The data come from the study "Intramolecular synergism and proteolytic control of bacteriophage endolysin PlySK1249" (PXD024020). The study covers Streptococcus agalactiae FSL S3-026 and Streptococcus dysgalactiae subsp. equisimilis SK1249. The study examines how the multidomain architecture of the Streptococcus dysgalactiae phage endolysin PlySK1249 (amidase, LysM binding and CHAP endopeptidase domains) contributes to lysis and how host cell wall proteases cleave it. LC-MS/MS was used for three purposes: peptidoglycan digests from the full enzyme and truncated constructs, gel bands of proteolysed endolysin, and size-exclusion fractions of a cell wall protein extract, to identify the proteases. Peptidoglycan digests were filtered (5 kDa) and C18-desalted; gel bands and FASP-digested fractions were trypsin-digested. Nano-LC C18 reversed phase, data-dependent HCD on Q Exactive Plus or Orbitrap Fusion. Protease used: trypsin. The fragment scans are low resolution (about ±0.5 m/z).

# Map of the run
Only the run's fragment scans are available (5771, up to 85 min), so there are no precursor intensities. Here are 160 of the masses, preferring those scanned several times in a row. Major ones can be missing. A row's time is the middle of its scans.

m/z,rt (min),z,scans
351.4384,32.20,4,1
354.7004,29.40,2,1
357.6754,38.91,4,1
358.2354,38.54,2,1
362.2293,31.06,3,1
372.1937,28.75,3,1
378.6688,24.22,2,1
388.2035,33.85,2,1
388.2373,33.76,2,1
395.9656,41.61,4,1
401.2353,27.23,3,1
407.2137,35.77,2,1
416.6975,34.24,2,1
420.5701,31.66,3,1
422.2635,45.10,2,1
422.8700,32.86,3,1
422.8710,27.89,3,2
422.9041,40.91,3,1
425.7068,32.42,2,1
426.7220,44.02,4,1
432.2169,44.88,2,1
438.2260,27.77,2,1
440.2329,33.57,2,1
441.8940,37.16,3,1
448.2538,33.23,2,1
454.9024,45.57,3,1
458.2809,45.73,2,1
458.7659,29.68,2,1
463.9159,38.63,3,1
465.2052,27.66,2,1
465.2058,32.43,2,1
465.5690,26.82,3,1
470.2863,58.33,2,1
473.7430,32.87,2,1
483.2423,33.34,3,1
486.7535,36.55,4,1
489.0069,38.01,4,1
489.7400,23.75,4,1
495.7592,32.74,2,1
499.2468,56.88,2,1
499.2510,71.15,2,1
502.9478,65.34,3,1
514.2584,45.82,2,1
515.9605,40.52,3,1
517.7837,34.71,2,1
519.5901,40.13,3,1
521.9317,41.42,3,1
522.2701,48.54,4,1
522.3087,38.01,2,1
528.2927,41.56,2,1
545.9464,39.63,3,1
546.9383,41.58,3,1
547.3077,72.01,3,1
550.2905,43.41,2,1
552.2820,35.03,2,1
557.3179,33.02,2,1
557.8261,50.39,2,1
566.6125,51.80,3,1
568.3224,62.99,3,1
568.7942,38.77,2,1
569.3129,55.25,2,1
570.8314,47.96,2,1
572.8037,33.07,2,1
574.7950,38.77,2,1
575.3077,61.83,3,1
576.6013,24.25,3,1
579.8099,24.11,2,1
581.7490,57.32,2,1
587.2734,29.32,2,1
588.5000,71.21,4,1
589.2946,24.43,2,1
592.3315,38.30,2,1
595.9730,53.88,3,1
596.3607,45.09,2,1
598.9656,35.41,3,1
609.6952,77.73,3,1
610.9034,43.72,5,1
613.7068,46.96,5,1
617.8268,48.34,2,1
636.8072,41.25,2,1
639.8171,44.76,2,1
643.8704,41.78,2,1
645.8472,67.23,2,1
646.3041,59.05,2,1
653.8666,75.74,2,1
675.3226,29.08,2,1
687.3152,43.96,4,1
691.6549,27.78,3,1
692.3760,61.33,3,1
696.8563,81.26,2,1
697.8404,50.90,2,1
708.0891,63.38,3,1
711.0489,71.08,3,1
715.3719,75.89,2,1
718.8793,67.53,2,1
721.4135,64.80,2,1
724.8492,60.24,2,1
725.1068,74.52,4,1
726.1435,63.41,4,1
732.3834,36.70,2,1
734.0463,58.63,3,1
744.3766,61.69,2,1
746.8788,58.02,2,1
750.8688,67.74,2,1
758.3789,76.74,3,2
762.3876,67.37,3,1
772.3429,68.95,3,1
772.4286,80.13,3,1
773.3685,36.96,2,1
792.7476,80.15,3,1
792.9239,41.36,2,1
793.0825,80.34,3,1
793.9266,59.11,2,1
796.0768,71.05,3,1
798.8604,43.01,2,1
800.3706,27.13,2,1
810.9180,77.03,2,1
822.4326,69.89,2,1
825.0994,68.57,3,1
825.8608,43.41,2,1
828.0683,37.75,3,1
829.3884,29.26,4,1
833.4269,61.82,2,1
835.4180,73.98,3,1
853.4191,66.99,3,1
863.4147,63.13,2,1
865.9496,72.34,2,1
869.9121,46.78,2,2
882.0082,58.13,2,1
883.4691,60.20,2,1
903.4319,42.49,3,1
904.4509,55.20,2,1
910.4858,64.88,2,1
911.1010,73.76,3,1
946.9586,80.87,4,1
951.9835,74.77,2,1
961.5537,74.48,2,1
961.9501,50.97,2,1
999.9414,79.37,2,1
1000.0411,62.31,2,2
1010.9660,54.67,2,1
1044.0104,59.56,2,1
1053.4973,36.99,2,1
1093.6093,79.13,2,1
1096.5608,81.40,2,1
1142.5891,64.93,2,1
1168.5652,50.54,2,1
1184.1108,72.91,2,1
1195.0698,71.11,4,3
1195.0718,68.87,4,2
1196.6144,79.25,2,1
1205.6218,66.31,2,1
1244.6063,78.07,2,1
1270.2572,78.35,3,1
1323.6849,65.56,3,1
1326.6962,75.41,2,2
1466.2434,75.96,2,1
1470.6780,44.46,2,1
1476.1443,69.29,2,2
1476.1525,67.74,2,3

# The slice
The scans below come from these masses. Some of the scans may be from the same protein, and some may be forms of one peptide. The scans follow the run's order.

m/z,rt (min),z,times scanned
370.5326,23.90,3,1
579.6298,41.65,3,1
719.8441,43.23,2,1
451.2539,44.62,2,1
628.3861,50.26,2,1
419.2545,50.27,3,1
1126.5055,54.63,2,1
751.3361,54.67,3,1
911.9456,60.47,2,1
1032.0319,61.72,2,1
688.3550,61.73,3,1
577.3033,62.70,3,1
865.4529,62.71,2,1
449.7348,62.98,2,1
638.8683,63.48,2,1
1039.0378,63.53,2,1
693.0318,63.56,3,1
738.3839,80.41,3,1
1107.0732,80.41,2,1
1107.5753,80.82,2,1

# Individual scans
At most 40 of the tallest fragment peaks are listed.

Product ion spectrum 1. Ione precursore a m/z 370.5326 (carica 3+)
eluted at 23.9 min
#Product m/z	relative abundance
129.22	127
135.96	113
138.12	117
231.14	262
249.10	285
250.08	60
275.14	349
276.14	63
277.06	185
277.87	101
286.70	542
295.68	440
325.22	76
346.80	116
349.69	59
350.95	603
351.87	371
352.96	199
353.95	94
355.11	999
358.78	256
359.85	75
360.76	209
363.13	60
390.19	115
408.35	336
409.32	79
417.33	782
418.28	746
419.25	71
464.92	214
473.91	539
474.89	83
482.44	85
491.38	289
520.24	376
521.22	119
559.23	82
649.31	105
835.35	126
Peak assignments: 417.33 -> y7(2+), 473.91 -> y8(2+), 295.68 -> y5(2+), 520.24 -> b4, 275.14 -> y2, 408.35 -> y7-18(2+), 249.10 -> a2, 231.14 -> y4(2+), 464.92 -> y8-18(2+), 360.76 -> b6(2+), 277.06 -> b2, 835.35 -> b7, 521.22 -> b4 M+1, 138.12 -> y2(2+), 390.19 -> y3, 135.96 -> imm Y, 649.31 -> b5, 482.44 -> b8(2+), 325.22 -> b5(2+)
Putative peptide: YLKDEADKK
Chance of being right: 0.99
Could also be: none in contention
From: Peptidase (QP229_06790, A0AAW6XXF5)

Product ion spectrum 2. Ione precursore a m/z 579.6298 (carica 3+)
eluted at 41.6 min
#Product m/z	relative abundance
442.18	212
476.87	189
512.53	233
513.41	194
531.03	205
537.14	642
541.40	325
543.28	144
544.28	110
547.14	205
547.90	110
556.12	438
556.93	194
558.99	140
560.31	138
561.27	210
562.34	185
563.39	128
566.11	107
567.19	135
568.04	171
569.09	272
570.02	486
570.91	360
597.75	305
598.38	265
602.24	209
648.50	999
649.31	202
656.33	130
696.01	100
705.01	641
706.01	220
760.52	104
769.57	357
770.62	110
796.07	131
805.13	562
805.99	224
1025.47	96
Peak assignments: 648.50 -> y12(2+), 537.14 -> y15(3+), 705.01 -> y13(2+), 805.13 -> y15(2+), 769.57 -> y14(2+), 541.40 -> y10(2+), 597.75 -> y11(2+), 442.18 -> b5, 476.87 -> y9(2+), 543.28 -> b6, 796.07 -> b16(2+) or y15-18(2+), 656.33 -> b7
Putative peptide: GAAELTLEPTGDKGSYK
Chance of being right: 0.99
Could also be: none in contention
From: Phage tail protein (WA04_12135, A0A837KW49)

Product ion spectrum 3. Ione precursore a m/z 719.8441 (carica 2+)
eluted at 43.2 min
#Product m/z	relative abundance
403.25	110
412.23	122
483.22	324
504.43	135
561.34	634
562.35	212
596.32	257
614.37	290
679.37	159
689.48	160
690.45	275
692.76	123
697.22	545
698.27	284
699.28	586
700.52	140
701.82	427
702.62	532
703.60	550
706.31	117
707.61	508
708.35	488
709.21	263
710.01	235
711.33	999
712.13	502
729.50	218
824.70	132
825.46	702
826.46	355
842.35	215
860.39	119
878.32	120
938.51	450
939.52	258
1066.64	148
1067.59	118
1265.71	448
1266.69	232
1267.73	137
Peak assignments: 825.46 -> y7, 561.34 -> y5, 938.51 -> y8, 826.46 -> y7 M+1, 483.22 -> b6-18, 614.37 -> b7, 939.52 -> y8 M+1, 596.32 -> b7-18, 562.35 -> y5 M+1, 1066.64 -> y10, 504.43 -> y4, 412.23 -> b5-18, 878.32 -> b9, 860.39 -> b9-18, 1067.59 -> y10 M+1, 706.31 -> y6-18, 403.25 -> y3
Putative peptide: EGADGALTYGTVER
Chance of being right: 0.90
Could also be: none in contention
From: Phage tail protein (WA04_12135, A0A837KW49)

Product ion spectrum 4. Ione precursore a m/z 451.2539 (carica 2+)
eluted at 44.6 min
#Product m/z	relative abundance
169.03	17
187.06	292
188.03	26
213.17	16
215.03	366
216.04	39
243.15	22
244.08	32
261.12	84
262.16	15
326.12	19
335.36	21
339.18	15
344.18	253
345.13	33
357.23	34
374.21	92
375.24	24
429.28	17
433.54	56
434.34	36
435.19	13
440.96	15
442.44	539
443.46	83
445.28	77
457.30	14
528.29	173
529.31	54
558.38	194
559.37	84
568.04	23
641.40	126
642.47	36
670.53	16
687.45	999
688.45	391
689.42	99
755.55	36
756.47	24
Peak assignments: 687.45 -> y6, 442.44 -> precursor-18(2+), 688.45 -> y6 M+1, 215.03 -> b2, 187.06 -> a2, 344.18 -> b3, 558.38 -> y5, 528.29 -> b5, 641.40 -> b6, 374.21 -> y3, 559.37 -> y5 M+1, 261.12 -> y2, 445.28 -> y4, 529.31 -> b5 M+1, 755.55 -> b7, 642.47 -> b6 M+1, 357.23 -> y3-17, 244.08 -> y2-17, 375.24 -> y3 M+1, 243.15 -> y2-18, 335.36 -> y6-18(2+), 326.12 -> b3-18
Putative peptide: DVELALNK
Chance of being right: 0.99
Could also be: none in contention
From: Peptidase (QP229_06790, A0AAW6XXF5)

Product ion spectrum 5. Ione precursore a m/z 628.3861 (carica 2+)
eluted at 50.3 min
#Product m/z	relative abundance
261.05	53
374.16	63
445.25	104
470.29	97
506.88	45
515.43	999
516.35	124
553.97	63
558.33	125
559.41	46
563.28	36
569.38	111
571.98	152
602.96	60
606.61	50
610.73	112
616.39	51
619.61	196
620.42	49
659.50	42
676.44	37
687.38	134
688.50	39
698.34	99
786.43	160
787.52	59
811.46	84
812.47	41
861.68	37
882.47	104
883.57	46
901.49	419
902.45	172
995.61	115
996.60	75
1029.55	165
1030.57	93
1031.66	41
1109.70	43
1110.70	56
Compared with scan 4, this peptide measures about 354.26 Da heavier. The peaks in common include that scan's y2, y3, y4, y5 and y6. Moved by the same mass: scan 4's b2 to 569.38 (b5 here), b3 to 698.34 (b6 here), b5 to 882.47 (b8 here), b6 to 995.61 (b9 here), b7 to 1109.70 (b10 here).
Peak assignments: 515.43 -> y9(2+), 901.49 -> y8, 619.61 -> precursor-18(2+), 902.45 -> y8 M+1, 1029.55 -> y9, 786.43 -> y7, 571.98 -> y10(2+), 687.38 -> y6, 558.33 -> y5, 995.61 -> b9, 569.38 -> b5, 882.47 -> b8, 445.25 -> y4, 698.34 -> b6, 470.29 -> b4, 1030.57 -> y9 M+1, 811.46 -> b7, 996.60 -> b9 M+1, 374.16 -> y3, 787.52 -> y7 M+1, 261.05 -> y2, 559.41 -> y5 M+1, 1109.70 -> b10, 812.47 -> b7 M+1, 688.50 -> y6 M+1
Putative peptide: LLKDVELALNK
Chance of being right: 0.99
Could also be: none in contention
From: Peptidase (QP229_06790, A0AAW6XXF5)

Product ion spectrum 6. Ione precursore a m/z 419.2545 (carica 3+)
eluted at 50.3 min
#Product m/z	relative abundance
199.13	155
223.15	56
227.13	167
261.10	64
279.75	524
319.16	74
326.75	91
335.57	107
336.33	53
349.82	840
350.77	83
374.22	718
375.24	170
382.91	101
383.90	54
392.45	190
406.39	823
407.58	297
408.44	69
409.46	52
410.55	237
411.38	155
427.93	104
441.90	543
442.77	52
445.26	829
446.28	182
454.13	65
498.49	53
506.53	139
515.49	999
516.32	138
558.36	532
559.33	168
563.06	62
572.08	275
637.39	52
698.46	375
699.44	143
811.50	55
Same neutral mass as scan 5, at another charge and at about the same time. The peaks in common include that scan's b6, b7, y2, y3, y4, y5, y9(2+) and y10(2+).
Peak assignments: 515.49 -> y9(2+), 349.82 -> b6(2+), 445.26 -> y4, 406.39 -> b7(2+), 374.22 -> y3, 441.90 -> b8(2+), 558.36 -> y5, 279.75 -> y5(2+), 698.46 -> b6, 572.08 -> y10(2+), 446.28 -> y4 M+1, 375.24 -> y3 M+1, 559.33 -> y5 M+1, 227.13 -> b2, 199.13 -> a2, 699.44 -> b6 M+1, 261.10 -> y2, 563.06 -> y10-18(2+), 223.15 -> y4(2+), 811.50 -> b7, 498.49 -> b9(2+)
Putative peptide: LLKDVELALNK
Chance of being right: 0.90
Could also be: none in contention
From: Peptidase (QP229_06790, A0AAW6XXF5)

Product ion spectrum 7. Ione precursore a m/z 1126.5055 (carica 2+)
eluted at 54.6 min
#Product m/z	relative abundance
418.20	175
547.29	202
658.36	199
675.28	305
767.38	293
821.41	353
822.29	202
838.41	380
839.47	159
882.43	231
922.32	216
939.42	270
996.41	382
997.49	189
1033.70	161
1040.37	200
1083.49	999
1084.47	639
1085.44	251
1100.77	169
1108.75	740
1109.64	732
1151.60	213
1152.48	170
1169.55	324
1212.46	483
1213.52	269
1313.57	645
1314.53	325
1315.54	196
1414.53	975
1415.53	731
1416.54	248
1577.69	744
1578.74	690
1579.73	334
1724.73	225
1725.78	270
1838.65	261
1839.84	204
Peak assignments: 1083.49 -> y10, 1414.53 -> y13, 1577.69 -> y14, 1415.53 -> y13 M+1, 1578.74 -> y14 M+1, 1313.57 -> y12, 1084.47 -> y10 M+1, 1212.46 -> y11, 996.41 -> y9, 838.41 -> b7, 821.41 -> b7-17, 1314.53 -> y12 M+1, 1169.55 -> b10, 675.28 -> b6, 767.38 -> y7, 939.42 -> b8, 1725.78 -> y15 M+1, 1213.52 -> y11 M+1, 1838.65 -> y16, 882.43 -> y8, 1724.73 -> y15, 922.32 -> b8-17, 1151.60 -> b10-18, 1839.84 -> y16 M+1, 822.29 -> b7-17 M+1, 547.29 -> y5, 1040.37 -> b9, 658.36 -> b6-17, 997.49 -> y9 M+1, 418.20 -> y4, 1033.70 -> y18(2+), 839.47 -> b7 M+1
Putative peptide: ADNINFYTTESNDGYEGTLK
Chance of being right: 0.99
Could also be: none in contention
From: Phage tail protein (WA04_12135, A0A837KW49)

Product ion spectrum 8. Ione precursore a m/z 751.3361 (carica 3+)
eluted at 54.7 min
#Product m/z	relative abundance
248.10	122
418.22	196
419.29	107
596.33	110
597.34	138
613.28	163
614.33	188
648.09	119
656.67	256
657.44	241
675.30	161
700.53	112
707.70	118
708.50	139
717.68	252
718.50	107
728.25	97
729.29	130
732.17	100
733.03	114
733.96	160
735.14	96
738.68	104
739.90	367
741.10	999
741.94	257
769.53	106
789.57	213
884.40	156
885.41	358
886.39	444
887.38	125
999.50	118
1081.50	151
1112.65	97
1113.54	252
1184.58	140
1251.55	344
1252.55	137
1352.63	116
Peak assignments: 789.57 -> y14(2+), 418.22 -> y4, 675.30 -> b6, 707.70 -> y13(2+), 1352.63 -> b12-18
Putative peptide: ADNINFYTTESNDGYEGTLK
Chance of being right: 0.60
Could also be: anything else - 0.40
From: Phage tail protein (WA04_12135, A0A837KW49), if the peptide is right

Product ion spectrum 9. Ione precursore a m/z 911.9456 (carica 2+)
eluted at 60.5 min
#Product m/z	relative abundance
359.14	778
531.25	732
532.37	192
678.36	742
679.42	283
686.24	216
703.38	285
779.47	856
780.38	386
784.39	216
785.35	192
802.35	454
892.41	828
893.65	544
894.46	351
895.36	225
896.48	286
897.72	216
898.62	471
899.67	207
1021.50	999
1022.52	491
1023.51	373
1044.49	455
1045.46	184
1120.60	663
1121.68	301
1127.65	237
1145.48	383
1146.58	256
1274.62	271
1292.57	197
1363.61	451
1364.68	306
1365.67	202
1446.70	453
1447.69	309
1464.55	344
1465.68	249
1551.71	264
Peak assignments: 1021.50 -> y9, 779.47 -> y7, 892.41 -> y8, 359.14 -> y3, 678.36 -> y6, 531.25 -> y5, 1120.60 -> y10, 1022.52 -> y9 M+1, 1044.49 -> b10, 802.35 -> b8, 1446.70 -> b14-18, 1363.61 -> y12, 780.38 -> y7 M+1, 1145.48 -> b11, 1464.55 -> b14, 1447.69 -> b14-18 M+1, 1364.68 -> y12 M+1, 1121.68 -> y10 M+1, 703.38 -> b7, 679.42 -> y6 M+1, 1274.62 -> b12-18, 1551.71 -> b15, 1146.58 -> b11 M+1, 1465.68 -> b14 M+1, 686.24 -> b7-17, 784.39 -> b8-18, 1292.57 -> b12, 532.37 -> y5 M+1, 1045.46 -> b10 M+1
Putative peptide: SGSDINEVELTFTASPR
Chance of being right: 0.99
Could also be: none in contention
From: Phage tail protein (WA04_12135, A0A837KW49)

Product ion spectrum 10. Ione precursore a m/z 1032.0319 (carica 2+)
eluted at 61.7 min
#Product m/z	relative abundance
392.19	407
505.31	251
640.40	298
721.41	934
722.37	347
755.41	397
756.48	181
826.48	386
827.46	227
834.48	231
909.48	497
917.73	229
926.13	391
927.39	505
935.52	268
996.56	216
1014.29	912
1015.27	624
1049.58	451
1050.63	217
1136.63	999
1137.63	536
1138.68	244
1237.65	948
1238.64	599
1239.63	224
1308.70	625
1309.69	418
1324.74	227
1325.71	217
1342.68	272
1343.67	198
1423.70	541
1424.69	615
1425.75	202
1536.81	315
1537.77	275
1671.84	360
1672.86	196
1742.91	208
Peak assignments: 1136.63 -> y11, 1237.65 -> y12, 721.41 -> y7, 1308.70 -> y13, 1238.64 -> y12 M+1, 1423.70 -> y14, 1137.63 -> y11 M+1, 927.39 -> b9, 909.48 -> b9-18, 1049.58 -> y10, 1309.69 -> y13 M+1, 392.19 -> y4, 755.41 -> b7, 926.13 -> y18(2+), 826.48 -> b8, 1671.84 -> b16, 722.37 -> y7 M+1, 1536.81 -> y15, 640.40 -> b6, 1537.77 -> y15 M+1, 1342.68 -> b13, 935.52 -> y9, 505.31 -> y5, 834.48 -> y8, 1324.74 -> b13-18, 827.46 -> b8 M+1, 1050.63 -> y10 M+1, 996.56 -> b10-18, 1742.91 -> b17, 1343.67 -> b13 M+1, 1672.86 -> b16 M+1, 756.48 -> b7 M+1
Putative peptide: VLGEQLDATSNTISEIASSK
Chance of being right: 0.99
Could also be: none in contention
From: Phage tail protein (WA04_12135, A0A837KW49)

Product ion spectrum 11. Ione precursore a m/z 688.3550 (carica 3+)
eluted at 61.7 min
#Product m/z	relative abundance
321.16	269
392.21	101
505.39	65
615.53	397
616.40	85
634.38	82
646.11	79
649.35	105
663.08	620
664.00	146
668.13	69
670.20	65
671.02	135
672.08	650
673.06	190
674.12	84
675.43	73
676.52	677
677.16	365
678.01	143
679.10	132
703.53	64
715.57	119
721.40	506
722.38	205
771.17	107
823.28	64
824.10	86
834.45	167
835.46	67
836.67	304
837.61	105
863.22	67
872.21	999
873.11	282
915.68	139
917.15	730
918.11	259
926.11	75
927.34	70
The same neutral mass as scan 10, in a different charge state and at about the same time. The peaks in common include that scan's y4, y5, y7, y8 and y18(2+).
Peak assignments: 872.21 -> b17(2+), 672.08 -> b13(2+), 663.08 -> b13-18(2+), 721.40 -> y7, 615.53 -> b12(2+), 836.67 -> b16(2+), 321.16 -> y3, 722.38 -> y7 M+1, 834.45 -> y8, 915.68 -> b18(2+), 715.57 -> b14(2+), 771.17 -> b15-18(2+), 392.21 -> y4, 824.10 -> y16-18(2+), 634.38 -> y6, 926.11 -> y18(2+), 863.22 -> b17-18(2+), 835.46 -> y8 M+1, 505.39 -> y5
Putative peptide: VLGEQLDATSNTISEIASSK
Chance of being right: 0.90
Could also be: none in contention
From: Phage tail protein (WA04_12135, A0A837KW49)

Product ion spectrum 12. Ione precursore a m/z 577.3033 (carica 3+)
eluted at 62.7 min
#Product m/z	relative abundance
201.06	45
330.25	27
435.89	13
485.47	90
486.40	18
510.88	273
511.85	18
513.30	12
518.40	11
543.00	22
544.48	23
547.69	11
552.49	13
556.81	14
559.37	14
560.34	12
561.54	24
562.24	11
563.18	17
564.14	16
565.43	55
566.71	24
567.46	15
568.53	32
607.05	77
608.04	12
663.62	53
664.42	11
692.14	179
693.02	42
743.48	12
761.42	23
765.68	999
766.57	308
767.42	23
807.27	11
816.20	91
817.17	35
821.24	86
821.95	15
Peak assignments: 765.68 -> y13(2+), 510.88 -> y13(3+), 692.14 -> y12(2+) or b12(2+), 816.20 -> y14(2+), 485.47 -> y8(2+), 607.05 -> y10(2+), 663.62 -> y11(2+), 201.06 -> b2, 761.42 -> b7, 544.48 -> y14(3+), 543.00 -> y9(2+)
Putative peptide: VTFGLQDVHWAEVTK
Chance of being right: 0.99
Could also be: none in contention
From: Phage tail protein (WA04_12135, A0A837KW49)

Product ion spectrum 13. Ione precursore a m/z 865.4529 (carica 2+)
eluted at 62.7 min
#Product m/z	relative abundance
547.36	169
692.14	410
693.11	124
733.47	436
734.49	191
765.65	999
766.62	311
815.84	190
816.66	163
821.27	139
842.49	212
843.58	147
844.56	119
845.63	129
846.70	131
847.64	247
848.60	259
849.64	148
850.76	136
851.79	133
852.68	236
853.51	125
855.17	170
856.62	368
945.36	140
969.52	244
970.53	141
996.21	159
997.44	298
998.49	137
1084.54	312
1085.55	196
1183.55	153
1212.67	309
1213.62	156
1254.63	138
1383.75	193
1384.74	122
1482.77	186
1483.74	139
Peak assignments: 765.65 -> y13(2+), 733.47 -> y6, 692.14 -> y12(2+), 856.62 -> precursor-18(2+), 1084.54 -> y9, 1212.67 -> y10, 997.44 -> b9, 969.52 -> y8, 842.49 -> b8-18, 1085.55 -> y9 M+1, 1383.75 -> b12, 734.49 -> y6 M+1, 1482.77 -> b13, 547.36 -> y5, 1213.62 -> y10 M+1, 1183.55 -> b10, 843.58 -> b8-18 M+1, 970.53 -> y8 M+1, 1483.74 -> b13 M+1, 1254.63 -> b11, 998.49 -> b9 M+1, 1384.74 -> b12 M+1
Putative peptide: VTFGLQDVHWAEVTK
Chance of being right: 0.99
Could also be: none in contention
From: Phage tail protein (WA04_12135, A0A837KW49)

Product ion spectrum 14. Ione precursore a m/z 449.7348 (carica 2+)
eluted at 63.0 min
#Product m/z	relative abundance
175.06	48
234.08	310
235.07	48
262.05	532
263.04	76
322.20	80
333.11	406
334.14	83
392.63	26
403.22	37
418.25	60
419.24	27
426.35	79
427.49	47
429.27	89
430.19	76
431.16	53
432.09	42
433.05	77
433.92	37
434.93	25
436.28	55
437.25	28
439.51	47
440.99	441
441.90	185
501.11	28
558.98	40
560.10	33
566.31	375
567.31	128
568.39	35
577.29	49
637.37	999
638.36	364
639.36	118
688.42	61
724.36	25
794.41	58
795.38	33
Peak assignments: 637.37 -> y5, 262.05 -> b2, 440.99 -> precursor-18(2+), 333.11 -> b3, 566.31 -> y4, 638.36 -> y5 M+1, 234.08 -> a2, 567.31 -> y4 M+1, 429.27 -> b4-17, 322.20 -> y2, 418.25 -> a4, 436.28 -> y3-17, 577.29 -> b5, 175.06 -> y1, 724.36 -> b6
Putative peptide: NFALMFR
Chance of being right: 0.99
Could also be: none in contention
From: Phage tail protein (WA04_12135, A0A837KW49)

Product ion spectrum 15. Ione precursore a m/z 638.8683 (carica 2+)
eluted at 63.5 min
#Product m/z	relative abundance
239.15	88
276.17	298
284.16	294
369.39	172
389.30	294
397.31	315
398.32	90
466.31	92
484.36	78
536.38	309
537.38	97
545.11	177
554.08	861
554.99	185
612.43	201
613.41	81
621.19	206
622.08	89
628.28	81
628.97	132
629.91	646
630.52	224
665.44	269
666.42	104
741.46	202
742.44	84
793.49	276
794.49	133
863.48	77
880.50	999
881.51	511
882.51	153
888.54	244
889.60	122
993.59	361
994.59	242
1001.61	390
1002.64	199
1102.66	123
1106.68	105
Peak assignments: 880.50 -> y7, 554.08 -> y9(2+), 629.91 -> precursor-18(2+), 881.51 -> y7 M+1, 1001.61 -> b9, 993.59 -> y8, 397.31 -> b4, 536.38 -> y4, 276.17 -> y2, 389.30 -> y3, 284.16 -> b3, 793.49 -> y6, 665.44 -> y5, 888.54 -> b8, 994.59 -> y8 M+1, 741.46 -> b7, 612.43 -> b6, 1002.64 -> b9 M+1, 369.39 -> a4, 794.49 -> y6 M+1, 1102.66 -> b10, 889.60 -> b8 M+1, 1106.68 -> y9, 666.42 -> y5 M+1, 537.38 -> y4 M+1, 466.31 -> b5-18, 398.32 -> b4 M+1, 742.44 -> b7 M+1, 613.41 -> b6 M+1, 484.36 -> b5, 863.48 -> y7-17
Putative peptide: VALLSQEFLTR
Chance of being right: 0.99
Could also be: none in contention
From: Phage tail protein (WA04_12135, A0A837KW49)

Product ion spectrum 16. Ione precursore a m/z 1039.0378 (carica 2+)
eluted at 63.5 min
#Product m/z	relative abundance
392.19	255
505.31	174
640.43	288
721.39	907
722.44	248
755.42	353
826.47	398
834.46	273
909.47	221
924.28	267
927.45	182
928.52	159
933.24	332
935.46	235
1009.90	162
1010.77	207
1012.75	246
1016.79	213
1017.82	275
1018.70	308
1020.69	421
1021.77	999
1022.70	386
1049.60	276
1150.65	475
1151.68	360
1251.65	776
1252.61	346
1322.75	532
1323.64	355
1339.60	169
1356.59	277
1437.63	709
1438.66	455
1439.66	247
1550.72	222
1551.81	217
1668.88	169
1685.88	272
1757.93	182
Peak assignments: 721.39 -> y7, 1251.65 -> y12, 1437.63 -> y14, 1322.75 -> y13, 1150.65 -> y11, 1438.66 -> y14 M+1, 826.47 -> b8, 1151.68 -> y11 M+1, 1323.64 -> y13 M+1, 755.42 -> b7, 1252.61 -> y12 M+1, 933.24 -> y18(2+), 640.43 -> b6, 1356.59 -> b13, 1049.60 -> y10, 834.46 -> y8, 1685.88 -> b16, 392.19 -> y4, 722.44 -> y7 M+1, 935.46 -> y9, 1550.72 -> y15, 909.47 -> b9-18, 1551.81 -> y15 M+1, 927.45 -> b9, 505.31 -> y5, 1668.88 -> b16-17, 1339.60 -> b13-17
Putative peptide: VLGEQLDATTNTISEIASSK
Chance of being right: 0.99
Could also be: none in contention
From: a variant or close relative of Phage tail protein (WA04_12135, A0A837KW49)

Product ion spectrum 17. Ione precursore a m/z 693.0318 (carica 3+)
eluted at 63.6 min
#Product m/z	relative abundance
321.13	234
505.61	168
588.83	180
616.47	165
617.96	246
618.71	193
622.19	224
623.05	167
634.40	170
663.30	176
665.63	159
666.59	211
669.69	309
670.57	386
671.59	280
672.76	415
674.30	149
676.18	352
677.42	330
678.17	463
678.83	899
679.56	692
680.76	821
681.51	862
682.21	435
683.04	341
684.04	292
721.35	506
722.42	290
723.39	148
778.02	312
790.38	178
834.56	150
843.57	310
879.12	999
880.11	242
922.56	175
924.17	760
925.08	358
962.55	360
Peak assignments: 879.12 -> b17(2+), 678.83 -> b13(2+), 721.35 -> y7, 778.02 -> b15-18(2+), 843.57 -> b16(2+), 321.13 -> y3, 622.19 -> b12(2+) or b6-18, 922.56 -> b18(2+), 634.40 -> y6, 834.56 -> y8 or b16-18(2+)
Putative peptide: VLGEQLDATTNTISEIASSK
Chance of being right: 0.90
Could also be: none in contention
From: a variant or close relative of Phage tail protein (WA04_12135, A0A837KW49)

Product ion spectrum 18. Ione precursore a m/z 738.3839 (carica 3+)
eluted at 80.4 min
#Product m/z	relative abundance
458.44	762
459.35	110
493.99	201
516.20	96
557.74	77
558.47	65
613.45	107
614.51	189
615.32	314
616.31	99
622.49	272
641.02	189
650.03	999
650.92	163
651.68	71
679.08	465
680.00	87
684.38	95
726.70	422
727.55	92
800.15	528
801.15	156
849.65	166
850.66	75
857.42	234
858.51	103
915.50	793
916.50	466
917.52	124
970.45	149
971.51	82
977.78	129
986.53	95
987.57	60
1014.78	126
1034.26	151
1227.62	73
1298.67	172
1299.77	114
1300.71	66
Peak assignments: 650.03 -> b12(2+), 915.50 -> y8, 458.44 -> y8(2+), 800.15 -> y14(2+), 916.50 -> y8 M+1, 679.08 -> y12(2+), 615.32 -> b6, 622.49 -> y11(2+), 857.42 -> b8, 493.99 -> y9(2+), 641.02 -> b12-18(2+), 614.51 -> b11(2+), 1298.67 -> b12, 849.65 -> y15(2+), 1034.26 -> b19(2+), 970.45 -> b9, 977.78 -> b18(2+), 1299.77 -> b12 M+1, 613.45 -> y11-18(2+), 858.51 -> b8 M+1, 616.31 -> b6 M+1, 516.20 -> b5, 986.53 -> y9, 971.51 -> b9 M+1, 557.74 -> y10(2+), 1227.62 -> b11, 987.57 -> y9 M+1
Putative peptide: DATDLVEILEQAPSEENVLK
Chance of being right: 0.90
Could also be: none in contention
From: Peptidase (QP229_06790, A0AAW6XXF5)

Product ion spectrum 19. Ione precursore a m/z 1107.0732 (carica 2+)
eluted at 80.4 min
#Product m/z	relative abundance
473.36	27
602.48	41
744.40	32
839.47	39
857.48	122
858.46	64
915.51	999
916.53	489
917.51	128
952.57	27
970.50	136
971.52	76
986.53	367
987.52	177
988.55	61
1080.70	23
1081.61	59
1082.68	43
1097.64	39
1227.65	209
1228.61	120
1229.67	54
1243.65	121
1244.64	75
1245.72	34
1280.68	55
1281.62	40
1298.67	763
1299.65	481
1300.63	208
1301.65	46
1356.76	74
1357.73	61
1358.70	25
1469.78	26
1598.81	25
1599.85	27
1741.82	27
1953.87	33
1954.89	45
Same neutral mass as scan 18, at another charge and at about the same time. The peaks in common include that scan's b8, b9, b11, b12, y8 and y9.
Peak assignments: 915.51 -> y8, 1298.67 -> b12, 916.53 -> y8 M+1, 1299.65 -> b12 M+1, 986.53 -> y9, 1227.65 -> b11, 987.52 -> y9 M+1, 970.50 -> b9, 857.48 -> b8, 1243.65 -> y11, 1228.61 -> b11 M+1, 971.52 -> b9 M+1, 1244.64 -> y11 M+1, 1356.76 -> y12, 858.46 -> b8 M+1, 1357.73 -> y12 M+1, 1081.61 -> b10-18, 1280.68 -> b12-18, 1954.89 -> b18 M+1, 1082.68 -> b10-18 M+1, 602.48 -> y5, 1097.64 -> y10-17, 839.47 -> b8-18, 1953.87 -> b18, 744.40 -> b7, 952.57 -> b9-18, 473.36 -> y4, 1599.85 -> y14 M+1, 1469.78 -> y13, 1598.81 -> y14
Putative peptide: DATDLVEILEQAPSEENVLK
Chance of being right: 0.90
Could also be: none in contention
From: Peptidase (QP229_06790, A0AAW6XXF5)

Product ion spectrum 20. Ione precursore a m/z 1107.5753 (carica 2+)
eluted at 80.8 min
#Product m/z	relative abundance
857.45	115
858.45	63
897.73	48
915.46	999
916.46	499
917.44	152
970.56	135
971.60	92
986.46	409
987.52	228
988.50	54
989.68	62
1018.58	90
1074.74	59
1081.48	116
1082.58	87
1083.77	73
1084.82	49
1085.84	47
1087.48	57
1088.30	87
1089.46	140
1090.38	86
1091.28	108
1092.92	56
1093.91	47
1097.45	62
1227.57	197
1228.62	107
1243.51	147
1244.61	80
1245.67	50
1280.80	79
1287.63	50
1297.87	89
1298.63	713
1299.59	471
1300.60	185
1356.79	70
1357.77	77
Peak assignments: 915.46 -> y8, 1298.63 -> b12, 916.46 -> y8 M+1, 1299.59 -> b12 M+1, 986.46 -> y9, 987.52 -> y9 M+1, 1227.57 -> b11, 1243.51 -> y11, 970.56 -> b9, 1081.48 -> b10-18, 857.45 -> b8, 1228.62 -> b11 M+1, 971.60 -> b9 M+1, 1082.58 -> b10-18 M+1, 1244.61 -> y11 M+1, 1356.79 -> y12, 858.45 -> b8 M+1, 1097.45 -> y10-17
Putative peptide: DATDLVEILEQAPSEENVLK selected as M+1
Chance of being right: 0.60
Could also be: anything else - 0.40
From: Peptidase (QP229_06790, A0AAW6XXF5), if the peptide is right

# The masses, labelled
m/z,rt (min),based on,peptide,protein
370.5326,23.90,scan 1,YLKDEADKK,Peptidase (A0AAW6XXF5)
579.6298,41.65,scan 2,GAAELTLEPTGDKGSYK,Phage tail protein (A0A837KW49)
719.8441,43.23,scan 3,EGADGALTYGTVER,Phage tail protein (A0A837KW49)
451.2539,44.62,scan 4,DVELALNK,Peptidase (A0AAW6XXF5)
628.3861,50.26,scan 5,LLKDVELALNK,Peptidase (A0AAW6XXF5)
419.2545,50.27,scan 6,LLKDVELALNK,Peptidase (A0AAW6XXF5)
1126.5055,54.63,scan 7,ADNINFYTTESNDGYEGTLK,Phage tail protein (A0A837KW49)
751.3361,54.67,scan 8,ADNINFYTTESNDGYEGTLK (uncertain),"Phage tail protein (A0A837KW49), if the peptide is right"
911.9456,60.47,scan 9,SGSDINEVELTFTASPR,Phage tail protein (A0A837KW49)
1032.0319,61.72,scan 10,VLGEQLDATSNTISEIASSK,Phage tail protein (A0A837KW49)
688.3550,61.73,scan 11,VLGEQLDATSNTISEIASSK,Phage tail protein (A0A837KW49)
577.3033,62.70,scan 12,VTFGLQDVHWAEVTK,Phage tail protein (A0A837KW49)
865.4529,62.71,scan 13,VTFGLQDVHWAEVTK,Phage tail protein (A0A837KW49)
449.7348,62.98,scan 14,NFALMFR,Phage tail protein (A0A837KW49)
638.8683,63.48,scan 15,VALLSQEFLTR,Phage tail protein (A0A837KW49)
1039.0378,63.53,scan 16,VLGEQLDATTNTISEIASSK,a variant or close relative of Phage tail protein (A0A837KW49)
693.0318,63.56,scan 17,VLGEQLDATTNTISEIASSK,a variant or close relative of Phage tail protein (A0A837KW49)
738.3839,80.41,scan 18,DATDLVEILEQAPSEENVLK,Peptidase (A0AAW6XXF5)
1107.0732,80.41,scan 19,DATDLVEILEQAPSEENVLK,Peptidase (A0AAW6XXF5)
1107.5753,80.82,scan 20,DATDLVEILEQAPSEENVLK selected as M+1 (uncertain),"Peptidase (A0AAW6XXF5), if the peptide is right"

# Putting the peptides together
- Scans 1, 4, 5, 6, 18 and 19: 4 peptides of Peptidase (QP229_06790, A0AAW6XXF5). These scans cover residues 69-79, 100-108 and 112-131 of its 235 residues. Scan 20 may belong here too.
- Scans 2, 3, 7, 9, 10, 11, 12, 13, 14, 15, 16 and 17: 9 peptides of Phage tail protein (WA04_12135, A0A837KW49) or of its close relatives. Scan 8 may belong here too.